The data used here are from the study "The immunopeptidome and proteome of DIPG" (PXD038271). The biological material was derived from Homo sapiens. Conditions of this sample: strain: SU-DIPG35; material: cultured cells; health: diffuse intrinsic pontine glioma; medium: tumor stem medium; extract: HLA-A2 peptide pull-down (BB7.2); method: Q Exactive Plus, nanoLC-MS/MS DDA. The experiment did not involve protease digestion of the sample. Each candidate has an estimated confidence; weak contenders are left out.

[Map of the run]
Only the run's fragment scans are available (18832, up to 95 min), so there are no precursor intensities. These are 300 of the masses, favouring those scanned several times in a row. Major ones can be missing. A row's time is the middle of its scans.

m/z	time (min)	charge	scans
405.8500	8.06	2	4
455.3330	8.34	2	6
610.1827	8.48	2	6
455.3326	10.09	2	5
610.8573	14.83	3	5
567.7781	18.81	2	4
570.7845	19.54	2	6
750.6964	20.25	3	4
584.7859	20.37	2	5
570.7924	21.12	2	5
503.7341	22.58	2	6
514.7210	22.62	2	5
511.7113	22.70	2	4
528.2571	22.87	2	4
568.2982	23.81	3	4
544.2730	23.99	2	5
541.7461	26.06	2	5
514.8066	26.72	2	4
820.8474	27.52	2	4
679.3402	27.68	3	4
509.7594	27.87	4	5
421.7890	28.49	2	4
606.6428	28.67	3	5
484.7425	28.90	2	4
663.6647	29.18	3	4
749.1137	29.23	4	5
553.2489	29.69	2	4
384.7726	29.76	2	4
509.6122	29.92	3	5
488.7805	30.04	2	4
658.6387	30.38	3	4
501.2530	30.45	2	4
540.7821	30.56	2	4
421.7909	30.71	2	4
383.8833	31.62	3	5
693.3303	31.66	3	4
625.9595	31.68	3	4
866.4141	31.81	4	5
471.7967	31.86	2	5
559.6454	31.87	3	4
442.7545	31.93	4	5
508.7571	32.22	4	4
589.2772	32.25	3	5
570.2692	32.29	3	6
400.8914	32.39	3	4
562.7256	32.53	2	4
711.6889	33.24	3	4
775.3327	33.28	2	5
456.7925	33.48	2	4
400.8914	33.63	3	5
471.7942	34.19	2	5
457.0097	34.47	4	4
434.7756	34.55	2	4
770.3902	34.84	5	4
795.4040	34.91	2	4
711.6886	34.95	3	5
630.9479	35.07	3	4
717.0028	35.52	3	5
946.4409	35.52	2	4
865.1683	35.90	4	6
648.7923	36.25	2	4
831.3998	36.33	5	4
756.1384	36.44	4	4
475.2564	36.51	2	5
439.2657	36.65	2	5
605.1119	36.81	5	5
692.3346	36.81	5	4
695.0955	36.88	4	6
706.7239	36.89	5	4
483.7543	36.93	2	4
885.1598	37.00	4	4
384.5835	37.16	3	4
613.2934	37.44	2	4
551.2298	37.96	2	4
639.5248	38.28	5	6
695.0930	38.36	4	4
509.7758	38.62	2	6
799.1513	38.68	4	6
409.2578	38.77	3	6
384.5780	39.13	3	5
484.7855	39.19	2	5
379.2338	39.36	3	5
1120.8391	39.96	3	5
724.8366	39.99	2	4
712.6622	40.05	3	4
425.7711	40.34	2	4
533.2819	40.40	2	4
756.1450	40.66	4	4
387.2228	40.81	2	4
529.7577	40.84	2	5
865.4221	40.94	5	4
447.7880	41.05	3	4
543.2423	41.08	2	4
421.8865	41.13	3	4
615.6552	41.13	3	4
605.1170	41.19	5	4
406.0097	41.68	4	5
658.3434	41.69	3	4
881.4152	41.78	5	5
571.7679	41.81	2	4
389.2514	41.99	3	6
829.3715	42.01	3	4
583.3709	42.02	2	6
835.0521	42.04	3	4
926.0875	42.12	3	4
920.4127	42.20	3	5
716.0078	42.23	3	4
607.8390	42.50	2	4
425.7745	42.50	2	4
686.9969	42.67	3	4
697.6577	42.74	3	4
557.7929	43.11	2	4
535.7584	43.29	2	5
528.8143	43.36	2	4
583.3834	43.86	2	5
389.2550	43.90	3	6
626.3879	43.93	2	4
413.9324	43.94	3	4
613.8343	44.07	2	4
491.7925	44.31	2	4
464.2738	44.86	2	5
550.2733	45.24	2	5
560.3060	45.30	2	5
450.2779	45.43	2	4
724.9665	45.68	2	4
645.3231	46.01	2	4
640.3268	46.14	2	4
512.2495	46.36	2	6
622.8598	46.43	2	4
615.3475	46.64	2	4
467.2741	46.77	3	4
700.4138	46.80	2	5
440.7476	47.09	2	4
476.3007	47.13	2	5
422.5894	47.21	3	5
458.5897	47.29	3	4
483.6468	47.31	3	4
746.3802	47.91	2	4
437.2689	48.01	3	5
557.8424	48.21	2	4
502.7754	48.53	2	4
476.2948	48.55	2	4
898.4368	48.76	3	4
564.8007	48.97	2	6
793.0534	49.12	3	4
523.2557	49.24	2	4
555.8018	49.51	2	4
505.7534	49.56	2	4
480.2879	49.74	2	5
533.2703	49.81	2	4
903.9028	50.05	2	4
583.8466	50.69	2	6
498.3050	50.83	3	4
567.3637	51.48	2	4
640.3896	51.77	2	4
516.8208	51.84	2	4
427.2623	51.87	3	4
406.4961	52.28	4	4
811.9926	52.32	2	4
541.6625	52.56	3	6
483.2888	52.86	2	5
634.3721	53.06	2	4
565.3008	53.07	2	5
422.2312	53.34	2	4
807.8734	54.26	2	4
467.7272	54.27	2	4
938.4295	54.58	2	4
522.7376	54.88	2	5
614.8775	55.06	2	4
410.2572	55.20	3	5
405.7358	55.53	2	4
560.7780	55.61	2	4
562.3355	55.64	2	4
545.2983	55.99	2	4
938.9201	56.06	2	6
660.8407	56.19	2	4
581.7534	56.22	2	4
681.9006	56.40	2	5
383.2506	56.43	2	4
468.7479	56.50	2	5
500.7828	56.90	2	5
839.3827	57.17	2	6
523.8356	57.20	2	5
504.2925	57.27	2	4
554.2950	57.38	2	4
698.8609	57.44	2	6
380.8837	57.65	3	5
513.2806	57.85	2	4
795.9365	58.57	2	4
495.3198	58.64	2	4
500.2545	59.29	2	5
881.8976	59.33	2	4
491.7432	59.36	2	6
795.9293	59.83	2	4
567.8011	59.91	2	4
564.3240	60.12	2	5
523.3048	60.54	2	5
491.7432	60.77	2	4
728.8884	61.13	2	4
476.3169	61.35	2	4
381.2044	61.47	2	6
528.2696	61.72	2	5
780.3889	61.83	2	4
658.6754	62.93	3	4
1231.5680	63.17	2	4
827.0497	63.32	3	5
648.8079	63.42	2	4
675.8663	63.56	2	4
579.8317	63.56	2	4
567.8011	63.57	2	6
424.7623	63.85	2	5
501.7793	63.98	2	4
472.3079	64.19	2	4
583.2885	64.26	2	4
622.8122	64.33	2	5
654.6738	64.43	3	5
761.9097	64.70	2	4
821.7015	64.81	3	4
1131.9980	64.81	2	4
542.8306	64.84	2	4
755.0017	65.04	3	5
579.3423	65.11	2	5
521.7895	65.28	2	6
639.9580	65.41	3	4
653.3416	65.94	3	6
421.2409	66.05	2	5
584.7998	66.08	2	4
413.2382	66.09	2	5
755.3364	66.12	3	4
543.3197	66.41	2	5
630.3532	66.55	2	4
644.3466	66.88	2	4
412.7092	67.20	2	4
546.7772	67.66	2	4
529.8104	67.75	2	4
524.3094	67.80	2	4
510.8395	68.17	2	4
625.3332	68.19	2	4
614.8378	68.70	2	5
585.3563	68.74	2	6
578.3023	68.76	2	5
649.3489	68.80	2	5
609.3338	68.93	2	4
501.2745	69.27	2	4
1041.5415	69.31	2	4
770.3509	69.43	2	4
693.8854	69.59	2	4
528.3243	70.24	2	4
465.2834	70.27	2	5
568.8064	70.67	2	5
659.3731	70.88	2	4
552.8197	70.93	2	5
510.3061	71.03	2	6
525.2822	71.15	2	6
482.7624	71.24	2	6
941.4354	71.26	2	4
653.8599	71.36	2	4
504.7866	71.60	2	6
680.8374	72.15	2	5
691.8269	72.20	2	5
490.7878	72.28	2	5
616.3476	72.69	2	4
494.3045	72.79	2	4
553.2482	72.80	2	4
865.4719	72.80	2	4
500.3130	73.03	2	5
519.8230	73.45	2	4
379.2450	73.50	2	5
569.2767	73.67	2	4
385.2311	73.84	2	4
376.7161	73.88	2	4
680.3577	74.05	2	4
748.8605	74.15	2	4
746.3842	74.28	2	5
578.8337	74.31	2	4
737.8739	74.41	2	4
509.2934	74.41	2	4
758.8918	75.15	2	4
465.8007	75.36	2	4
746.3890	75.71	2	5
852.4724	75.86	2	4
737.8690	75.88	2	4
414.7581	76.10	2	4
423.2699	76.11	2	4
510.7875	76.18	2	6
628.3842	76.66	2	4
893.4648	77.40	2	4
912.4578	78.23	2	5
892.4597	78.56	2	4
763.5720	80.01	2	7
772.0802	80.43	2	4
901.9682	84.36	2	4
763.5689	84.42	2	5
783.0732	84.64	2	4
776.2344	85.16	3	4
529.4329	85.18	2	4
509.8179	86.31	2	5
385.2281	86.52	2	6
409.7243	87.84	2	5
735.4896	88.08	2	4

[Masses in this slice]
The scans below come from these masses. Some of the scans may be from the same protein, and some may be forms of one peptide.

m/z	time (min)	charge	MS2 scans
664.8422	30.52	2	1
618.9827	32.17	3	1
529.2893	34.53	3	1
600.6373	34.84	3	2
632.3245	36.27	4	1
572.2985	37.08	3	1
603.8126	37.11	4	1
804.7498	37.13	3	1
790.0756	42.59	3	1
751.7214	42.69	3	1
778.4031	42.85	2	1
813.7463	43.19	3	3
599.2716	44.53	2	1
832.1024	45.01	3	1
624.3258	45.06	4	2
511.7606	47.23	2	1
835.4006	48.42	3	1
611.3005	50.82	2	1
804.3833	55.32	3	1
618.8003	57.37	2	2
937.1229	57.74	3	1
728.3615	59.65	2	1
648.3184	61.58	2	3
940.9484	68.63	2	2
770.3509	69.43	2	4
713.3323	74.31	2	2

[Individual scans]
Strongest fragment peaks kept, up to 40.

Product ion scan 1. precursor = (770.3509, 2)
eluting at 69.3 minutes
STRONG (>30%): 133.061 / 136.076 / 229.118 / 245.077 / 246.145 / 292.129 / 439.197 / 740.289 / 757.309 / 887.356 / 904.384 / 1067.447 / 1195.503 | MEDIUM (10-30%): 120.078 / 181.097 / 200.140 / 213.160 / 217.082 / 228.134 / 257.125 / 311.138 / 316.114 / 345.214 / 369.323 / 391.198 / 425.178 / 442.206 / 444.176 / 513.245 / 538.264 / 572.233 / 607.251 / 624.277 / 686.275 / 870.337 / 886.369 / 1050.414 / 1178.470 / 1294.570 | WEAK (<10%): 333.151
Matched peaks:
133.06  y1
136.08  imm. Y
213.16  internal-VL
217.08  a2
228.13  y2-H2O
229.12  y2-NH3
245.08  b2
246.15  y2
257.13  internal-QQ
292.13  internal-YQ
311.14  internal-FY
316.11  b3
345.21  y3
391.20  internal-YQV
439.20  internal-FYQ
442.21  internal-AQQN
444.18  b4
538.26  internal-FYQV
572.23  b5
686.28  b6
740.29  b7-NH3
757.31  b7
886.37  b8-H2O
887.36  b8-NH3
904.38  b8
1050.41  b9-NH3
1067.45  b9
1178.47  b10-NH3
1195.50  b10
1294.57  b11
Ranked matches:
- DEAQQNAFYQVLN [high, 99%]

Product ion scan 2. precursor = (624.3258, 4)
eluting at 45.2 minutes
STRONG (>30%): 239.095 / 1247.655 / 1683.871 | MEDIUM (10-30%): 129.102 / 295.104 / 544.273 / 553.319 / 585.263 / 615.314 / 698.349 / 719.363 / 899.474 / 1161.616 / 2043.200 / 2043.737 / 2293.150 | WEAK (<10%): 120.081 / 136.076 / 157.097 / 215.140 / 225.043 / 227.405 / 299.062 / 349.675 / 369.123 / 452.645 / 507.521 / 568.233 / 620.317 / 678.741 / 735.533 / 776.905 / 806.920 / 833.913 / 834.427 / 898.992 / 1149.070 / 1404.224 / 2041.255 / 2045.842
Matched peaks:
157.10  a2
544.27  y5
568.23  b6-NH3
585.26  b6
615.31  y6
698.35  b7
806.92  y15++
898.99  y17++
1247.66  precursor++
1683.87  y16
Ranked matches:
- PSQSANLLAEAKKLNDAQAPKADN [fairly high, 90%]

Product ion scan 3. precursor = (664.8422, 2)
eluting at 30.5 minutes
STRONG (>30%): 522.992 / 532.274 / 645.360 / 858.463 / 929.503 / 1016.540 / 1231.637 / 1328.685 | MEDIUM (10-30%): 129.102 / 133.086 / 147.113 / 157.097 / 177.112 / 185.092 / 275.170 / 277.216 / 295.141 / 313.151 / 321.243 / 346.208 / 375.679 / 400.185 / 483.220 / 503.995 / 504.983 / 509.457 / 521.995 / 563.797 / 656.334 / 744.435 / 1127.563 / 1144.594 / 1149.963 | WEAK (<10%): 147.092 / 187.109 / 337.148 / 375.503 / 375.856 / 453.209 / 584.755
Matched peaks:
129.10  y1-H2O
147.11  y1
157.10  a2
185.09  b2
275.17  y2
295.14  b3-H2O
313.15  b3
346.21  y3
400.19  b4
453.21  b5-H2O
532.27  y5
563.80  y11-H2O++
645.36  y6
656.33  precursor-NH3++
744.44  y7
858.46  y8
929.50  y9
1016.54  y10
1127.56  y11-NH3
1144.59  y11
1231.64  y12
1328.69  precursor
Ranked matches:
- PSQSANVLGEAQK [high, 99%]

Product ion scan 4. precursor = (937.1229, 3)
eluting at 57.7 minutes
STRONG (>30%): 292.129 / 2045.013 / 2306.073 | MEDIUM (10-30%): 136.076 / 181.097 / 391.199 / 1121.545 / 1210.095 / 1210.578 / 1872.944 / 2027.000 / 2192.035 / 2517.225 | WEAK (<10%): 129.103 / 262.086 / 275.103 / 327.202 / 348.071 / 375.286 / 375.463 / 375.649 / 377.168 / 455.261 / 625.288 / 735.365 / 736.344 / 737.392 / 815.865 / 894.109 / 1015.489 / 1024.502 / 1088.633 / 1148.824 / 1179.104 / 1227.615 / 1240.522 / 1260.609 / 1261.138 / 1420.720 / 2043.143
Matched peaks:
136.08  imm. Y
262.09  internal-NM[+15.9949]
275.10  b2-NH3
292.13  b2
327.20  internal-VLN
377.17  y3
391.20  b3
455.26  internal-QVLN
1210.10  y21++
1420.72  y12
2027.00  y18-H2O
2045.01  y18
2192.04  y19
2306.07  y20
Ranked matches:
- YQVLNM[+15.9949]PNLNADQRNGFIQSLKDD [fairly high, 90%]

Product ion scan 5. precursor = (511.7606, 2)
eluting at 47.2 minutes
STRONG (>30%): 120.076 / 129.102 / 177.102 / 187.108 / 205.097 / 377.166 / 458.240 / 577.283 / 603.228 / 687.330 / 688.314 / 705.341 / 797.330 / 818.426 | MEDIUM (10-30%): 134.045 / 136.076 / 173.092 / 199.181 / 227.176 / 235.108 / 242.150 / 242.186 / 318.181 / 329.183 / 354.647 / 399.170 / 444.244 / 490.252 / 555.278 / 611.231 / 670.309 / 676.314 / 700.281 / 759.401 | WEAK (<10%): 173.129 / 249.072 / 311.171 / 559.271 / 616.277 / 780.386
Matched peaks:
134.05  y1
177.10  a2
205.10  b2
242.15  internal-IQ
242.19  internal-LK
249.07  y2
311.17  internal-IQS-H2O
318.18  b3
329.18  internal-IQS
377.17  y3
444.24  internal-SLKD
490.25  y4
559.27  y5-H2O
577.28  y5
687.33  y6-H2O
688.31  y6-NH3
705.34  y6
818.43  y7
Ranked matches:
- GFIQSLKDD [high, 99%]

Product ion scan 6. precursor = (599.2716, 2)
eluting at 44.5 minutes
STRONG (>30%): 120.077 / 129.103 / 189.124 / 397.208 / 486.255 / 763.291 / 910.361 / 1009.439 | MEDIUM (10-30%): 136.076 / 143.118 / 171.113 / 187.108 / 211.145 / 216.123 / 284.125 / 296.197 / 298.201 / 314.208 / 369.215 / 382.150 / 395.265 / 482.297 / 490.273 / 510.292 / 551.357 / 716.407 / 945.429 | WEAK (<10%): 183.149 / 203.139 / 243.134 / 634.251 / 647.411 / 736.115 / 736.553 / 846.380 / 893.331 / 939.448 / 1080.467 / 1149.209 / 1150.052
Matched peaks:
171.11  y2-H2O
189.12  y2
382.15  b6++
634.25  b5
763.29  b6
893.33  b7-NH3
910.36  b7
945.43  b8-CH4SO
1009.44  b8
1080.47  b9
Ranked matches:
- KM[+15.9949]DENEFVAV [high, 99%]

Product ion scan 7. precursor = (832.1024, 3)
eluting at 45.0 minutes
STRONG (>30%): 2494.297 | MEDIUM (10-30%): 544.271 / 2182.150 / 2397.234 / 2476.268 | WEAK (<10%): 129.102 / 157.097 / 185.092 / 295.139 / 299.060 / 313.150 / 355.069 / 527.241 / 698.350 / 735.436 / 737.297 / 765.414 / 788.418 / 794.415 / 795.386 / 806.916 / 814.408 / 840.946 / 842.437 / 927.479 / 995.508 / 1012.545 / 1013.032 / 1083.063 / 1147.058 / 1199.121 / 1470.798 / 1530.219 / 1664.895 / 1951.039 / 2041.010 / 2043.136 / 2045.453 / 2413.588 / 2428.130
The same neutral mass as scan 2, in a different charge state and at about the same time. The peaks in common include that scan's b7, y5 and y15++.
Matched peaks:
157.10  a2
185.09  b2
295.14  b3-H2O
313.15  b3
527.24  y5-NH3
544.27  y5
698.35  b7
794.42  b8-NH3
806.92  y15++
814.41  y8
840.95  b16++
842.44  y16++
1012.55  y19++
1083.06  y21-NH3++
1199.12  y23++
1951.04  b19
2182.15  y21
2397.23  y23
2494.30  precursor
Ranked matches:
- PSQSANLLAEAKKLNDAQAPKADN [fairly high, 90%]

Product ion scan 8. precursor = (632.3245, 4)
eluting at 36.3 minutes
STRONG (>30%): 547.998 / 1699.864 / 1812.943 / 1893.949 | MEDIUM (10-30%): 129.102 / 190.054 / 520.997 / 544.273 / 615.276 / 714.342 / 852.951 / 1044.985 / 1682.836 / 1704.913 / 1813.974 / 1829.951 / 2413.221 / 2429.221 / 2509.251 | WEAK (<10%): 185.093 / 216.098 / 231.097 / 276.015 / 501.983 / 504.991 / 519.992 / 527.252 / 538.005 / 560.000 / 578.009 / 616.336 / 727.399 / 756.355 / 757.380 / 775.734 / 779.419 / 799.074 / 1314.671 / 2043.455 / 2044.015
Matched peaks:
185.09  b2
216.10  internal-SQ
527.25  y5-NH3
544.27  y5
615.28  b6
714.34  b7
727.40  b14++
1314.67  y12
1682.84  y16-NH3
1699.86  y16
1812.94  y17
1893.95  b18-H2O
2429.22  y23
Ranked matches:
- PSQSTNVLGEAKKLNESQAPKADN [fairly high, 90%]

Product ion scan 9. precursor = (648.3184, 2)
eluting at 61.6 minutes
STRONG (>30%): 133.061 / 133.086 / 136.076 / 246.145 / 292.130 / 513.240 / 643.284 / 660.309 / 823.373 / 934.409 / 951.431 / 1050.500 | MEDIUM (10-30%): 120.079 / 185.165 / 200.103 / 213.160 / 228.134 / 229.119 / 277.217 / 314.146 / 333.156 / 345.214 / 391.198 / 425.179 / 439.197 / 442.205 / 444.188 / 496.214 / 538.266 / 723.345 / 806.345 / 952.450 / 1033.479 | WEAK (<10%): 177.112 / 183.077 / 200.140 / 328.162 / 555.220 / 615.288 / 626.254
Against scan 1, this peptide measures about 244.07 Da lighter. Shared peaks include scan 1's y1, y2 and y3. Moved by the same mass: scan 1's b5 to 328.16 (b3 here), b6 to 442.21 (b4 here), b7 to 513.24 (b5 here), b8 to 660.31 (b6 here), b9 to 823.37 (b7 here).
Matched peaks:
120.08  imm. F
133.06  y1
136.08  imm. Y
183.08  b2-NH3
185.17  internal-VL-CO
200.10  b2
213.16  internal-VL
228.13  y2-H2O
229.12  y2-NH3
246.15  y2
292.13  internal-YQ
314.15  internal-QNA
328.16  b3
333.16  internal-NAF
345.21  y3
391.20  internal-YQV
425.18  b4-NH3
439.20  internal-FYQ
442.21  b4
496.21  b5-NH3
513.24  b5
538.27  internal-FYQV
643.28  b6-NH3
660.31  b6
806.35  b7-NH3
823.37  b7
934.41  b8-NH3
951.43  b8
1033.48  b9-NH3
1050.50  b9
Ranked matches:
- AQQNAFYQVLN [high, 99%]

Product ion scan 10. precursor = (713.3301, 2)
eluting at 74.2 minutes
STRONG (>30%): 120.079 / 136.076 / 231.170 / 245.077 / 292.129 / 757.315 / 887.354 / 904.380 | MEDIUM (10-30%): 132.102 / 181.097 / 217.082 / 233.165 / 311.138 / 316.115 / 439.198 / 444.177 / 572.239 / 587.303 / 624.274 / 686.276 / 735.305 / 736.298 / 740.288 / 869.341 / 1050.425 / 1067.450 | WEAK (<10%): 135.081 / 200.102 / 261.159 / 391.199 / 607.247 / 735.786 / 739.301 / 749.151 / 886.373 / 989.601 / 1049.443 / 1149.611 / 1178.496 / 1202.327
Compared with scan 1, the neutral mass is about 114.04 Da lighter. Recurring here: scan 1's b2, b3, b4, b5, b6, b7, b8 and b9. Moved by the same mass: that scan's y2 to 132.10 (y1 here), y3 to 231.17 (y2 here).
Matched peaks:
120.08  imm. F
132.10  y1
136.08  imm. Y
200.10  internal-AQ
217.08  a2
231.17  y2
245.08  b2
292.13  internal-YQ
311.14  internal-FY
316.12  b3
391.20  internal-YQV
439.20  internal-FYQ
444.18  b4
572.24  b5
686.28  b6
739.30  b7-H2O
740.29  b7-NH3
757.32  b7
886.37  b8-H2O
887.35  b8-NH3
904.38  b8
1049.44  b9-H2O
1050.43  b9-NH3
1067.45  b9
1178.50  b10-NH3
Ranked matches:
- DEAQQNAFYQVL [high, 99%]

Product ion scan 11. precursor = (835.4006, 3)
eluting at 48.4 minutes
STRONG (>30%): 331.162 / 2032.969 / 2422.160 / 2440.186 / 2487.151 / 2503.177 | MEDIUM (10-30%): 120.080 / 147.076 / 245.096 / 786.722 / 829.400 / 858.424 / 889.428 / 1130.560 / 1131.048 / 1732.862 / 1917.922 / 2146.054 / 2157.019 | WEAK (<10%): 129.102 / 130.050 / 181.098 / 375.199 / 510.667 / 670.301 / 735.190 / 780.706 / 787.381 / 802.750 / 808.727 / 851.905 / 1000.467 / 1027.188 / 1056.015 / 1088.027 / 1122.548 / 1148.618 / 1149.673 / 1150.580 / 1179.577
Matched peaks:
120.08  imm. F
130.05  y1-NH3
147.08  y1
181.10  b2-CH4SO
245.10  b2
331.16  y3
829.40  precursor-H2O+++
851.91  b15++
858.42  y15-NH3++
889.43  y8
1000.47  y9-NH3
1130.56  y10
1732.86  y15
2032.97  y18
2146.05  y19
2157.02  b19-NH3
Ranked matches:
- M[+15.9949]PNLNADQRNGFIQSLKDDPSQ [fairly high, 90%]

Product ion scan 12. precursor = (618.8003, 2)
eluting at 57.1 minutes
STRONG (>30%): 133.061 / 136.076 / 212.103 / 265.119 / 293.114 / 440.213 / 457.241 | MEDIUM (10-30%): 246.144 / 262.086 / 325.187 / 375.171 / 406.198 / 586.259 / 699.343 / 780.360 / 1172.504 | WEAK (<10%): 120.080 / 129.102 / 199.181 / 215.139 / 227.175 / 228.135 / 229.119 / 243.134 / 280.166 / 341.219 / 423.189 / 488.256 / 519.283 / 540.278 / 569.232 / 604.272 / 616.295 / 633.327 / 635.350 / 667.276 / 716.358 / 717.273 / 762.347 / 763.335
Matched peaks:
133.06  y1
136.08  imm. Y
199.18  internal-IL-CO
212.10  internal-PN
215.14  internal-EI-CO
227.18  internal-IL
228.14  y2-H2O
229.12  y2-NH3
243.13  internal-EI
246.14  y2
262.09  internal-NM[+15.9949]
265.12  a2
293.11  b2
325.19  internal-PNL
341.22  internal-ILN
375.17  internal-LNM[+15.9949]
406.20  b3
440.21  y4-NH3
457.24  y4
488.26  internal-ILNM[+15.9949]
519.28  b4
540.28  y5-CH4SO
604.27  y5
616.30  b5-NH3
633.33  b5
716.36  b6-CH4SO
762.35  b6-H2O
763.34  b6-NH3
780.36  b6
Ranked matches:
- YEILNM[+15.9949]PNLN [high, 99%]

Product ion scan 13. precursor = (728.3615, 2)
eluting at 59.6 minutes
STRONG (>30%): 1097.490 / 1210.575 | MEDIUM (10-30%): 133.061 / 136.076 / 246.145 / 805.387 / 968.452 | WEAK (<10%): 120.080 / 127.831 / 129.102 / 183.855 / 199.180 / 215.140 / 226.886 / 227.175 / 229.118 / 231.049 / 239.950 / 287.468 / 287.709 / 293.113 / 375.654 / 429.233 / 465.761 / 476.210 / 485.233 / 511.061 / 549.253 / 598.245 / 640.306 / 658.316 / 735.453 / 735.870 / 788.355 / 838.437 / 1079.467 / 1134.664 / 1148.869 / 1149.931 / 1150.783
Matched peaks:
120.08  imm. F
133.06  y1
136.08  imm. Y
199.18  internal-IL-CO
227.18  internal-IL
229.12  y2-NH3
246.15  y2
293.11  internal-YE
476.21  b8-NH3++
549.25  b9++
640.31  b6-H2O
658.32  b6
788.36  b7-NH3
805.39  b7
968.45  b8
1097.49  b9
1210.58  b10
Ranked matches:
- KDQQSAFYEILN [high, 99%]

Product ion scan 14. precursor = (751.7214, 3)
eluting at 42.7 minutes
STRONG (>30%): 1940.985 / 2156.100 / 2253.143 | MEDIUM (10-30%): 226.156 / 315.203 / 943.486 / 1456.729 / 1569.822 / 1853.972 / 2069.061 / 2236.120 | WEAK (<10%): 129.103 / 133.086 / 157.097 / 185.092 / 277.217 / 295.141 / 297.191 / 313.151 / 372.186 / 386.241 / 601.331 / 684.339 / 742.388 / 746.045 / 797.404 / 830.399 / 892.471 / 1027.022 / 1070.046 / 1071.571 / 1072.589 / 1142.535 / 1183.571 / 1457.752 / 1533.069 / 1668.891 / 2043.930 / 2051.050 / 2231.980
Compared with scan 3, this peptide measures about 924.47 Da heavier. The peaks in common include scan 3's b2 and b3. Shifted by that mass: that scan's y1 to 1071.57 (y10 here), y5 to 1456.73 (y14 here), y6 to 1569.82 (y15 here), y7 to 1668.89 (y16 here), y9 to 1853.97 (y18 here).
Matched peaks:
157.10  a2
185.09  b2
226.16  internal-PK
295.14  b3-H2O
297.19  y3-H2O
313.15  b3
315.20  y3
372.19  internal-SANV
386.24  y4
601.33  y6
684.34  b7
746.05  precursor-NH3+++
830.40  y8
943.49  y9
1070.05  y21-NH3++
1071.57  y10
1456.73  y14
1569.82  y15
1668.89  y16
1853.97  y18
1940.99  y19
2051.05  y20-H2O
2069.06  y20
2156.10  y21
2253.14  precursor
Ranked matches:
- PSQSANVLGEAQKLNDSQAPKA [high, 99%]

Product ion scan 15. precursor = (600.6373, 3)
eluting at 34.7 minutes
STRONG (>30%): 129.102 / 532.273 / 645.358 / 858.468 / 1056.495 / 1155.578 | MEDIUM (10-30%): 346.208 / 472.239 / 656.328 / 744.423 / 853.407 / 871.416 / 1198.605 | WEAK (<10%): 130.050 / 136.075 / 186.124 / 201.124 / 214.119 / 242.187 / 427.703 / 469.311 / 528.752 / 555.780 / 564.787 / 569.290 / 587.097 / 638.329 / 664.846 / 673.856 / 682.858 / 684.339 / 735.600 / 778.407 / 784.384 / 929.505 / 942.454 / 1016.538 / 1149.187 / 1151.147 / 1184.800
Against scan 3, the neutral mass is about 471.22 Da heavier. The peaks in common include that scan's y3, y5, y6, y7, y8, y9 and y10. Moved by the same mass: that scan's b2 to 656.33 (b6 here), b3 to 784.38 (b7 here), b4 to 871.42 (b8 here).
Matched peaks:
129.10  y1-H2O
186.12  internal-NV-CO
214.12  internal-NV
242.19  b2
346.21  y3
427.70  b8-NH3++
472.24  b4
528.75  b10++
532.27  y5
569.29  b5
645.36  y6
656.33  b6
664.85  y13++
744.42  y7
784.38  b7
853.41  b8-H2O
858.47  y8
871.42  b8
929.51  y9
942.45  b9
1016.54  y10
1056.50  b10
Ranked matches:
- LKDDPSQSANVLGEAQK [high, 99%]

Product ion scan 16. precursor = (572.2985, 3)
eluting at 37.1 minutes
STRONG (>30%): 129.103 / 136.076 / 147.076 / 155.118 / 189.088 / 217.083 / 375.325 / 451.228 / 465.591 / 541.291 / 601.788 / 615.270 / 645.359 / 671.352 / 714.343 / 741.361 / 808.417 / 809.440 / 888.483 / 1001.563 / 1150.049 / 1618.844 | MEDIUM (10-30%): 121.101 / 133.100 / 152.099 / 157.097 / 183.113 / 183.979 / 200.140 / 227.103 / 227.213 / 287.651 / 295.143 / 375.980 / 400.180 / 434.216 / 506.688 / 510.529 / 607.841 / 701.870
Compared with scan 8, this peptide measures about 811.40 Da lighter. Recurring here: that scan's b6 and b7. Shifted by that mass: scan 8's y16 to 888.48 (y8 here), y17 to 1001.56 (y9 here).
Matched peaks:
157.10  a2
295.14  b3-H2O
400.18  b4
607.84  y11++
615.27  b6
701.87  y13++
714.34  b7
809.44  y15++
888.48  y8
1001.56  y9
Ranked matches:
- PSQSTNVLGEAKKLNE [fairly high, 90%]

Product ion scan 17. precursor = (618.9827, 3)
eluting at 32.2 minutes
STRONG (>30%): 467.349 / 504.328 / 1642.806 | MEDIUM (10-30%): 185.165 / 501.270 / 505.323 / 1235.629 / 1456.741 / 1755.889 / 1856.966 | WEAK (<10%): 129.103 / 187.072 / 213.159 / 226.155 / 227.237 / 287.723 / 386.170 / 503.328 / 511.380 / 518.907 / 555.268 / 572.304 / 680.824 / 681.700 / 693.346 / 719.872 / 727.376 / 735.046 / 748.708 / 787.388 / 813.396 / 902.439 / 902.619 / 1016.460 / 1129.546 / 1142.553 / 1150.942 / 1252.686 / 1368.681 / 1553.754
Matched peaks:
185.17  a2
187.07  y2-H2O
213.16  b2
226.16  internal-PK
386.17  internal-GEAQ
501.27  y5
572.30  y6
693.35  y13++
719.87  y14-H2O++
787.39  y8
813.40  y16-NH3++
1016.46  y10
1129.55  y11
1368.68  y13-NH3
1456.74  y14
1642.81  y16
1755.89  y17
Ranked matches:
- VLGEAQKLNDSQAPKADA [high, 99%]

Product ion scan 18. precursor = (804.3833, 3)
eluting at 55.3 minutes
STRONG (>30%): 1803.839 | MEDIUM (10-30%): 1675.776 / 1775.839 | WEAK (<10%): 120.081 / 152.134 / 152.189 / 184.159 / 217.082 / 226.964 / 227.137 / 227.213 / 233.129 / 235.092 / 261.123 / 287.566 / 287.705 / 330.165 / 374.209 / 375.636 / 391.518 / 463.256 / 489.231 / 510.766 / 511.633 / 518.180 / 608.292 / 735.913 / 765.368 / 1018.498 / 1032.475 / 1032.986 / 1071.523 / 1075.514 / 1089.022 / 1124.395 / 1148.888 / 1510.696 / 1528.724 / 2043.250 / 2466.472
Matched peaks:
120.08  imm. F
217.08  y2-H2O
233.13  internal-PY-CO
235.09  y2
261.12  internal-PY
330.17  y3-H2O
374.21  internal-PYL
489.23  internal-PYLD
608.29  y5
1032.48  b21++
1032.99  b21++ isotope
1071.52  b10
1089.02  b22++
1510.70  b17-H2O
1528.72  b17
1675.78  b18
1775.84  a19
1803.84  b19
Ranked matches:
- [+42.0106]-ASADSRRVADGGGAGGTFQPYLDT [fairly high, 90%]

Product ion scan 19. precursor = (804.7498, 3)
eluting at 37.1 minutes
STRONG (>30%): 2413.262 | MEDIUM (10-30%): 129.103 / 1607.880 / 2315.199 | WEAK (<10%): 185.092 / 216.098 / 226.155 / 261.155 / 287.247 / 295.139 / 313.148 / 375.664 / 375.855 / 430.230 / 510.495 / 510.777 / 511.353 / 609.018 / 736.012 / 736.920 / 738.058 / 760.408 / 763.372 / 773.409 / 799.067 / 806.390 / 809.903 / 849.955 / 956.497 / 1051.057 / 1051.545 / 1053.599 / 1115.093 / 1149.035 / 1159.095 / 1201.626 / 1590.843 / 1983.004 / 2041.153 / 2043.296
Against scan 8, this peptide measures about 114.04 Da lighter. Shared peaks include scan 8's b2. Shifted by that mass: scan 8's y5 to 430.23 (y4 here), y23 to 2315.20 (y22 here).
Matched peaks:
185.09  b2
295.14  b3-H2O
313.15  b3
430.23  y4
799.07  precursor-NH3+++
849.96  y16++
956.50  b18++
1983.00  b19
2315.20  y22
Ranked matches:
- PSQSTNVLGEAKKLNESQAPKAD [fairly high, 90%]

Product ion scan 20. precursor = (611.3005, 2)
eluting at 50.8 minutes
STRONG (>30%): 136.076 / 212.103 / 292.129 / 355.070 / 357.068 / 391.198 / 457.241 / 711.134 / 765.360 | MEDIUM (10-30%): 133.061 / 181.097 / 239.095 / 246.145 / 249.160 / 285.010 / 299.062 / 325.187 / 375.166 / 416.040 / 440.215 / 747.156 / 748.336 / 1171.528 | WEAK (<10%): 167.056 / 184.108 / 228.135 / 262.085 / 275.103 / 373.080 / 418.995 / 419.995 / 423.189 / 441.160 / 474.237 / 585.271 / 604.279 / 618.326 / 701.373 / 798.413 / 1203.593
Compared with scan 4, this peptide measures about 1587.76 Da lighter. Shared peaks include that scan's b2 and b3. Moved by the same mass: scan 4's y18 to 457.24 (y4 here), y19 to 604.28 (y5 here).
Matched peaks:
133.06  y1
136.08  imm. Y
228.14  y2-H2O
246.15  y2
275.10  b2-NH3
292.13  b2
325.19  internal-PNL
391.20  b3
440.22  y4-NH3
457.24  y4
474.24  internal-VLNM[+15.9949]
604.28  y5
618.33  b5
748.34  b6-NH3
765.36  b6
798.41  b7-CH4SO
Ranked matches:
- YQVLNM[+15.9949]PNLN [high, 99%]

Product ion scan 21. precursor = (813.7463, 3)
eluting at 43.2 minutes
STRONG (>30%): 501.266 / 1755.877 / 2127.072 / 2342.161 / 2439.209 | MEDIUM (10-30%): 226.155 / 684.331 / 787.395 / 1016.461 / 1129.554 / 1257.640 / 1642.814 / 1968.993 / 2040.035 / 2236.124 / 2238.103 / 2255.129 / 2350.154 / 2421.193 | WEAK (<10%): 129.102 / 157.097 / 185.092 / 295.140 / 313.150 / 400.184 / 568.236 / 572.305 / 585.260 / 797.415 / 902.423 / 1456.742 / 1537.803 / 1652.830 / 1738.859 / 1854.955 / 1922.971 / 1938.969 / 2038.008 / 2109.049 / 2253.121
Relative to scan 14, the neutral mass is about 186.07 Da heavier. Recurring here: that scan's b2, b3 and b7. Shifted by that mass: scan 14's y3 to 501.27 (y5 here), y4 to 572.31 (y6 here), y6 to 787.40 (y8 here), y8 to 1016.46 (y10 here), y9 to 1129.55 (y11 here).
Matched peaks:
157.10  a2
185.09  b2
226.16  internal-PK
295.14  b3-H2O
313.15  b3
400.18  b4
501.27  y5
568.24  b6-NH3
572.31  y6
585.26  b6
684.33  b7
787.40  y8
797.42  b8
902.42  y9
1016.46  y10
1129.55  y11
1257.64  y12
1456.74  y14
1537.80  b15
1642.81  y16
1652.83  b16
1738.86  y17-NH3
1755.88  y17
1854.96  y18
1938.97  b19
1968.99  y19
2040.04  y20
2109.05  y21-H2O
2127.07  y21
2238.10  y22-NH3
2255.13  y22
2342.16  y23
2350.15  b23
2439.21  precursor
Ranked matches:
- PSQSANVLGEAQKLNDSQAPKADA [high, 99%]

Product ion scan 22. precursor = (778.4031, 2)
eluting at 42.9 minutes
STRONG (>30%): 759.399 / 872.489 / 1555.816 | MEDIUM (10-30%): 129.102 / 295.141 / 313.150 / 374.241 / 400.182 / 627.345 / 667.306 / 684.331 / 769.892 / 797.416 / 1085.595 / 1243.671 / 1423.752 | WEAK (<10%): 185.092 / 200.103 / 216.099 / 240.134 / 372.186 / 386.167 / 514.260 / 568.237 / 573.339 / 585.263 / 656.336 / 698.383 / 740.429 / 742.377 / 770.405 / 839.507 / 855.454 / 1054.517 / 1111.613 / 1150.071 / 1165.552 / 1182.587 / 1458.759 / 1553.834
Relative to scan 3, this peptide measures about 227.12 Da heavier. The peaks in common include that scan's b2, b3 and b4. Moved by the same mass: scan 3's y1 to 374.24 (y3 here), y3 to 573.34 (y5 here), y5 to 759.40 (y7 here), y6 to 872.49 (y8 here), y8 to 1085.60 (y10 here).
Matched peaks:
185.09  b2
200.10  internal-AQ
216.10  internal-SQ
295.14  b3-H2O
313.15  b3
372.19  a4
374.24  y3
386.17  internal-GEAQ
400.18  b4
568.24  b6-NH3
573.34  y5
585.26  b6
656.34  a7
667.31  b7-NH3
684.33  b7
742.38  y7-NH3
759.40  y7
769.89  precursor-NH3++
797.42  b8
855.45  y8-NH3
872.49  y8
1054.52  b11
1085.60  y10
1165.55  b12-NH3
1182.59  b12
1243.67  y12
1423.75  b14
1458.76  y14
1555.82  precursor
Ranked matches:
- PSQSANVLGEAQKLN [high, 99%]

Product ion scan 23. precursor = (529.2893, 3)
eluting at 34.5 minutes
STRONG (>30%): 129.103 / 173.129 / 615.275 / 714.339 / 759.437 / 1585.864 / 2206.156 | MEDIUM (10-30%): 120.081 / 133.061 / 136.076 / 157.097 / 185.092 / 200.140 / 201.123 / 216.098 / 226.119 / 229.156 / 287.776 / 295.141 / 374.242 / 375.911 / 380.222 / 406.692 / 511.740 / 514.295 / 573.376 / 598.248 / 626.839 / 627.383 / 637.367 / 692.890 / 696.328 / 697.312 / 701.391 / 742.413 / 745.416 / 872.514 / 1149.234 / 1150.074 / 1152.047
Relative to scan 16, the neutral mass is about 129.03 Da lighter. Shared peaks include scan 16's b6 and b7. Shifted by that mass, divided by the ion's charge: scan 16's y13++ to 637.37 (y12++ here).
Matched peaks:
133.06  y1
157.10  a2
185.09  b2
200.14  internal-AK
216.10  internal-SQ
295.14  b3-H2O
374.24  y3
380.22  y7++
573.38  y5
598.25  b6-NH3
615.28  b6
637.37  y12++
696.33  b7-H2O
697.31  b7-NH3
701.39  y13++
714.34  b7
742.41  y7-NH3
759.44  y7
872.51  y8
1585.86  precursor
Ranked matches:
- PSQSTNVLGEAKKLN [high, 99%]

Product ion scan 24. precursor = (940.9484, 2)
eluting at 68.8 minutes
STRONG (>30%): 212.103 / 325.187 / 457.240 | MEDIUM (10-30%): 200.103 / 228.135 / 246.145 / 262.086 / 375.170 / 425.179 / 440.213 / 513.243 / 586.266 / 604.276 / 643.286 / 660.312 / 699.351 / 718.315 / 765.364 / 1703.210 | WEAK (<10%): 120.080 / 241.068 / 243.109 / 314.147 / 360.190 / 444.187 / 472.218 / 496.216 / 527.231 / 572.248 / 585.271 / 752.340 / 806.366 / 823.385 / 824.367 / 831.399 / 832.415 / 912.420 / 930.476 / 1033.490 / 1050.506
Relative to scan 20, this peptide measures about 659.30 Da heavier. Recurring here: that scan's y2, y4 and y5. Shifted by that mass: scan 20's b3 to 1050.51 (b9 here).
Matched peaks:
120.08  imm. F
200.10  b2
212.10  internal-PN
228.14  y2-H2O
243.11  internal-QN
246.15  y2
262.09  internal-NM[+15.9949]
314.15  internal-QNA
325.19  internal-PNL
360.19  y3
375.17  internal-LNM[+15.9949]
425.18  b4-NH3
440.21  y4-NH3
457.24  y4
496.22  b5-NH3
513.24  b5
604.28  y5
643.29  b6-NH3
660.31  b6
718.32  y6
823.39  b7
831.40  y7
930.48  y8
1033.49  b9-NH3
1050.51  b9
Ranked matches:
- AQQNAFYQVLNM[+15.9949]PNLN [high, 99%]

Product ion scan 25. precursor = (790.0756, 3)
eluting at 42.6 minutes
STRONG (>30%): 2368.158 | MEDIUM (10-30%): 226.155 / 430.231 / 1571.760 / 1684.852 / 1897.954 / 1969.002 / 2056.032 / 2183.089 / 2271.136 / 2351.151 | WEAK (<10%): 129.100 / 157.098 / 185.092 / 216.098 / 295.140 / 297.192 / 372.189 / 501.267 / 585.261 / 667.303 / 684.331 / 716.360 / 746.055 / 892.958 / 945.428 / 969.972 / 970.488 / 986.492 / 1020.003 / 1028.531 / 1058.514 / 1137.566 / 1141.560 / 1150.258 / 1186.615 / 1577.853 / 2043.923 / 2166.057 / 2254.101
Compared with scan 21, this peptide measures about 71.01 Da lighter. Recurring here: that scan's b2, b6 and b7. Moved by the same mass: scan 21's y10 to 945.43 (y9 here), y12 to 1186.62 (y11 here), y17 to 1684.85 (y16 here), y19 to 1897.95 (y18 here), y20 to 1969.00 (y19 here).
Matched peaks:
157.10  a2
185.09  b2
216.10  internal-SQ
226.16  internal-PK
295.14  b3-H2O
297.19  internal-APK
372.19  internal-SANV
430.23  y4
501.27  y5
585.26  b6
667.30  b7-NH3
684.33  b7
716.36  y7
945.43  y9
969.97  b19++
1020.00  y20-NH3++
1028.53  y20++
1058.51  y10
1186.62  y11
1571.76  y15
1684.85  y16
1897.95  y18
1969.00  y19
2056.03  y20
2166.06  y21-H2O
2254.10  y22-NH3
2271.14  y22
Ranked matches:
- PSQSANVLGEAQKLNDSQAPKAD [fairly high, 90%]

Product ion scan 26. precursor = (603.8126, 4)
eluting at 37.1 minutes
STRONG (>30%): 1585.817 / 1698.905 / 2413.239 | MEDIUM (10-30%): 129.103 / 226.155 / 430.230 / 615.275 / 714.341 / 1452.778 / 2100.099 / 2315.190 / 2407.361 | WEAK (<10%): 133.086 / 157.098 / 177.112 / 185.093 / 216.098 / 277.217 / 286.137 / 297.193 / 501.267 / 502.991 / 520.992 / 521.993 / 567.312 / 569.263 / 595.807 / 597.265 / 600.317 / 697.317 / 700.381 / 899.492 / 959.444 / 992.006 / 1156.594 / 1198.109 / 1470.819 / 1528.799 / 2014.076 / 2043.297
Same neutral mass as scan 19, at another charge and at about the same time. Shared peaks include that scan's b2, y4 and y22.
Matched peaks:
157.10  a2
185.09  b2
216.10  internal-SQ
226.16  internal-PK
297.19  internal-APK
430.23  y4
501.27  y5
597.27  b6-H2O
615.28  b6
697.32  b7-NH3
700.38  y13++
714.34  b7
899.49  y17++
959.44  y9
992.01  b19++
1528.80  y14
1585.82  y15
1698.91  y16
2100.10  y20
2315.19  y22
Ranked matches:
- PSQSTNVLGEAKKLNESQAPKAD [high, 99%]

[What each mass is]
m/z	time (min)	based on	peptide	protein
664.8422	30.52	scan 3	PSQSANVLGEAQK	spa of Staphylococcus aureus, a contaminant
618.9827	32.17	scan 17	VLGEAQKLNDSQAPKADA	spa of Staphylococcus aureus, a contaminant
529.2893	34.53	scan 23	PSQSTNVLGEAKKLN	spa of Staphylococcus aureus, a contaminant
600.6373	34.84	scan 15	LKDDPSQSANVLGEAQK	spa of Staphylococcus aureus, a contaminant
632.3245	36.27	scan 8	PSQSTNVLGEAKKLNESQAPKADN	spa of Staphylococcus aureus, a contaminant
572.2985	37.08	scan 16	PSQSTNVLGEAKKLNE	spa of Staphylococcus aureus, a contaminant
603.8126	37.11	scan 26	PSQSTNVLGEAKKLNESQAPKAD	spa of Staphylococcus aureus, a contaminant
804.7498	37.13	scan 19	PSQSTNVLGEAKKLNESQAPKAD	spa of Staphylococcus aureus, a contaminant
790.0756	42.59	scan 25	PSQSANVLGEAQKLNDSQAPKAD	spa of Staphylococcus aureus, a contaminant
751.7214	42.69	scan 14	PSQSANVLGEAQKLNDSQAPKA	spa of Staphylococcus aureus, a contaminant
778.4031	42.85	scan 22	PSQSANVLGEAQKLN	spa of Staphylococcus aureus, a contaminant
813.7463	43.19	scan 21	PSQSANVLGEAQKLNDSQAPKADA	spa of Staphylococcus aureus, a contaminant
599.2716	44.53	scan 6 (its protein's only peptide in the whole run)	KM[+15.9949]DENEFVAV	DPYSL4 (rests on one peptide)
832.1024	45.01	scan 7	PSQSANLLAEAKKLNDAQAPKADN	spa of Staphylococcus aureus, a contaminant
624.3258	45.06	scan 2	PSQSANLLAEAKKLNDAQAPKADN	spa of Staphylococcus aureus, a contaminant
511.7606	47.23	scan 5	GFIQSLKDD	spa of Staphylococcus aureus, a contaminant
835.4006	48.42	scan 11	M[+15.9949]PNLNADQRNGFIQSLKDDPSQ	spa of Staphylococcus aureus, a contaminant
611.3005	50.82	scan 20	YQVLNM[+15.9949]PNLN	spa of Staphylococcus aureus, a contaminant
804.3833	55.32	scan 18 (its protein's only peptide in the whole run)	[+42.0106]-ASADSRRVADGGGAGGTFQPYLDT	SRPRB (rests on one peptide)
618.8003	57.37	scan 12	YEILNM[+15.9949]PNLN	spa of Staphylococcus aureus, a contaminant
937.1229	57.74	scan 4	YQVLNM[+15.9949]PNLNADQRNGFIQSLKDD	spa of Staphylococcus aureus, a contaminant
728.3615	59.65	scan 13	KDQQSAFYEILN	spa of Staphylococcus aureus, a contaminant
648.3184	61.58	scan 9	AQQNAFYQVLN	spa of Staphylococcus aureus, a contaminant
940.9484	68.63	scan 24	AQQNAFYQVLNM[+15.9949]PNLN	spa of Staphylococcus aureus, a contaminant
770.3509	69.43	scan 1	DEAQQNAFYQVLN	spa of Staphylococcus aureus, a contaminant
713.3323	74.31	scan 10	DEAQQNAFYQVL	spa of Staphylococcus aureus, a contaminant

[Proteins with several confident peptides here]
- Scans 1, 2, 3, 4, 5, 7, 8, 9, 10, 11, 12, 13, 14, 15, 16, 17, 19, 20, 21, 22, 23, 24, 25 and 26: 22 peptides of Immunoglobulin G-binding protein A (spa, P38507, Staphylococcus aureus), a common contaminant. These scans cover residues 40-95, 102-118, 133-156 and 249-272 of its 508 residues.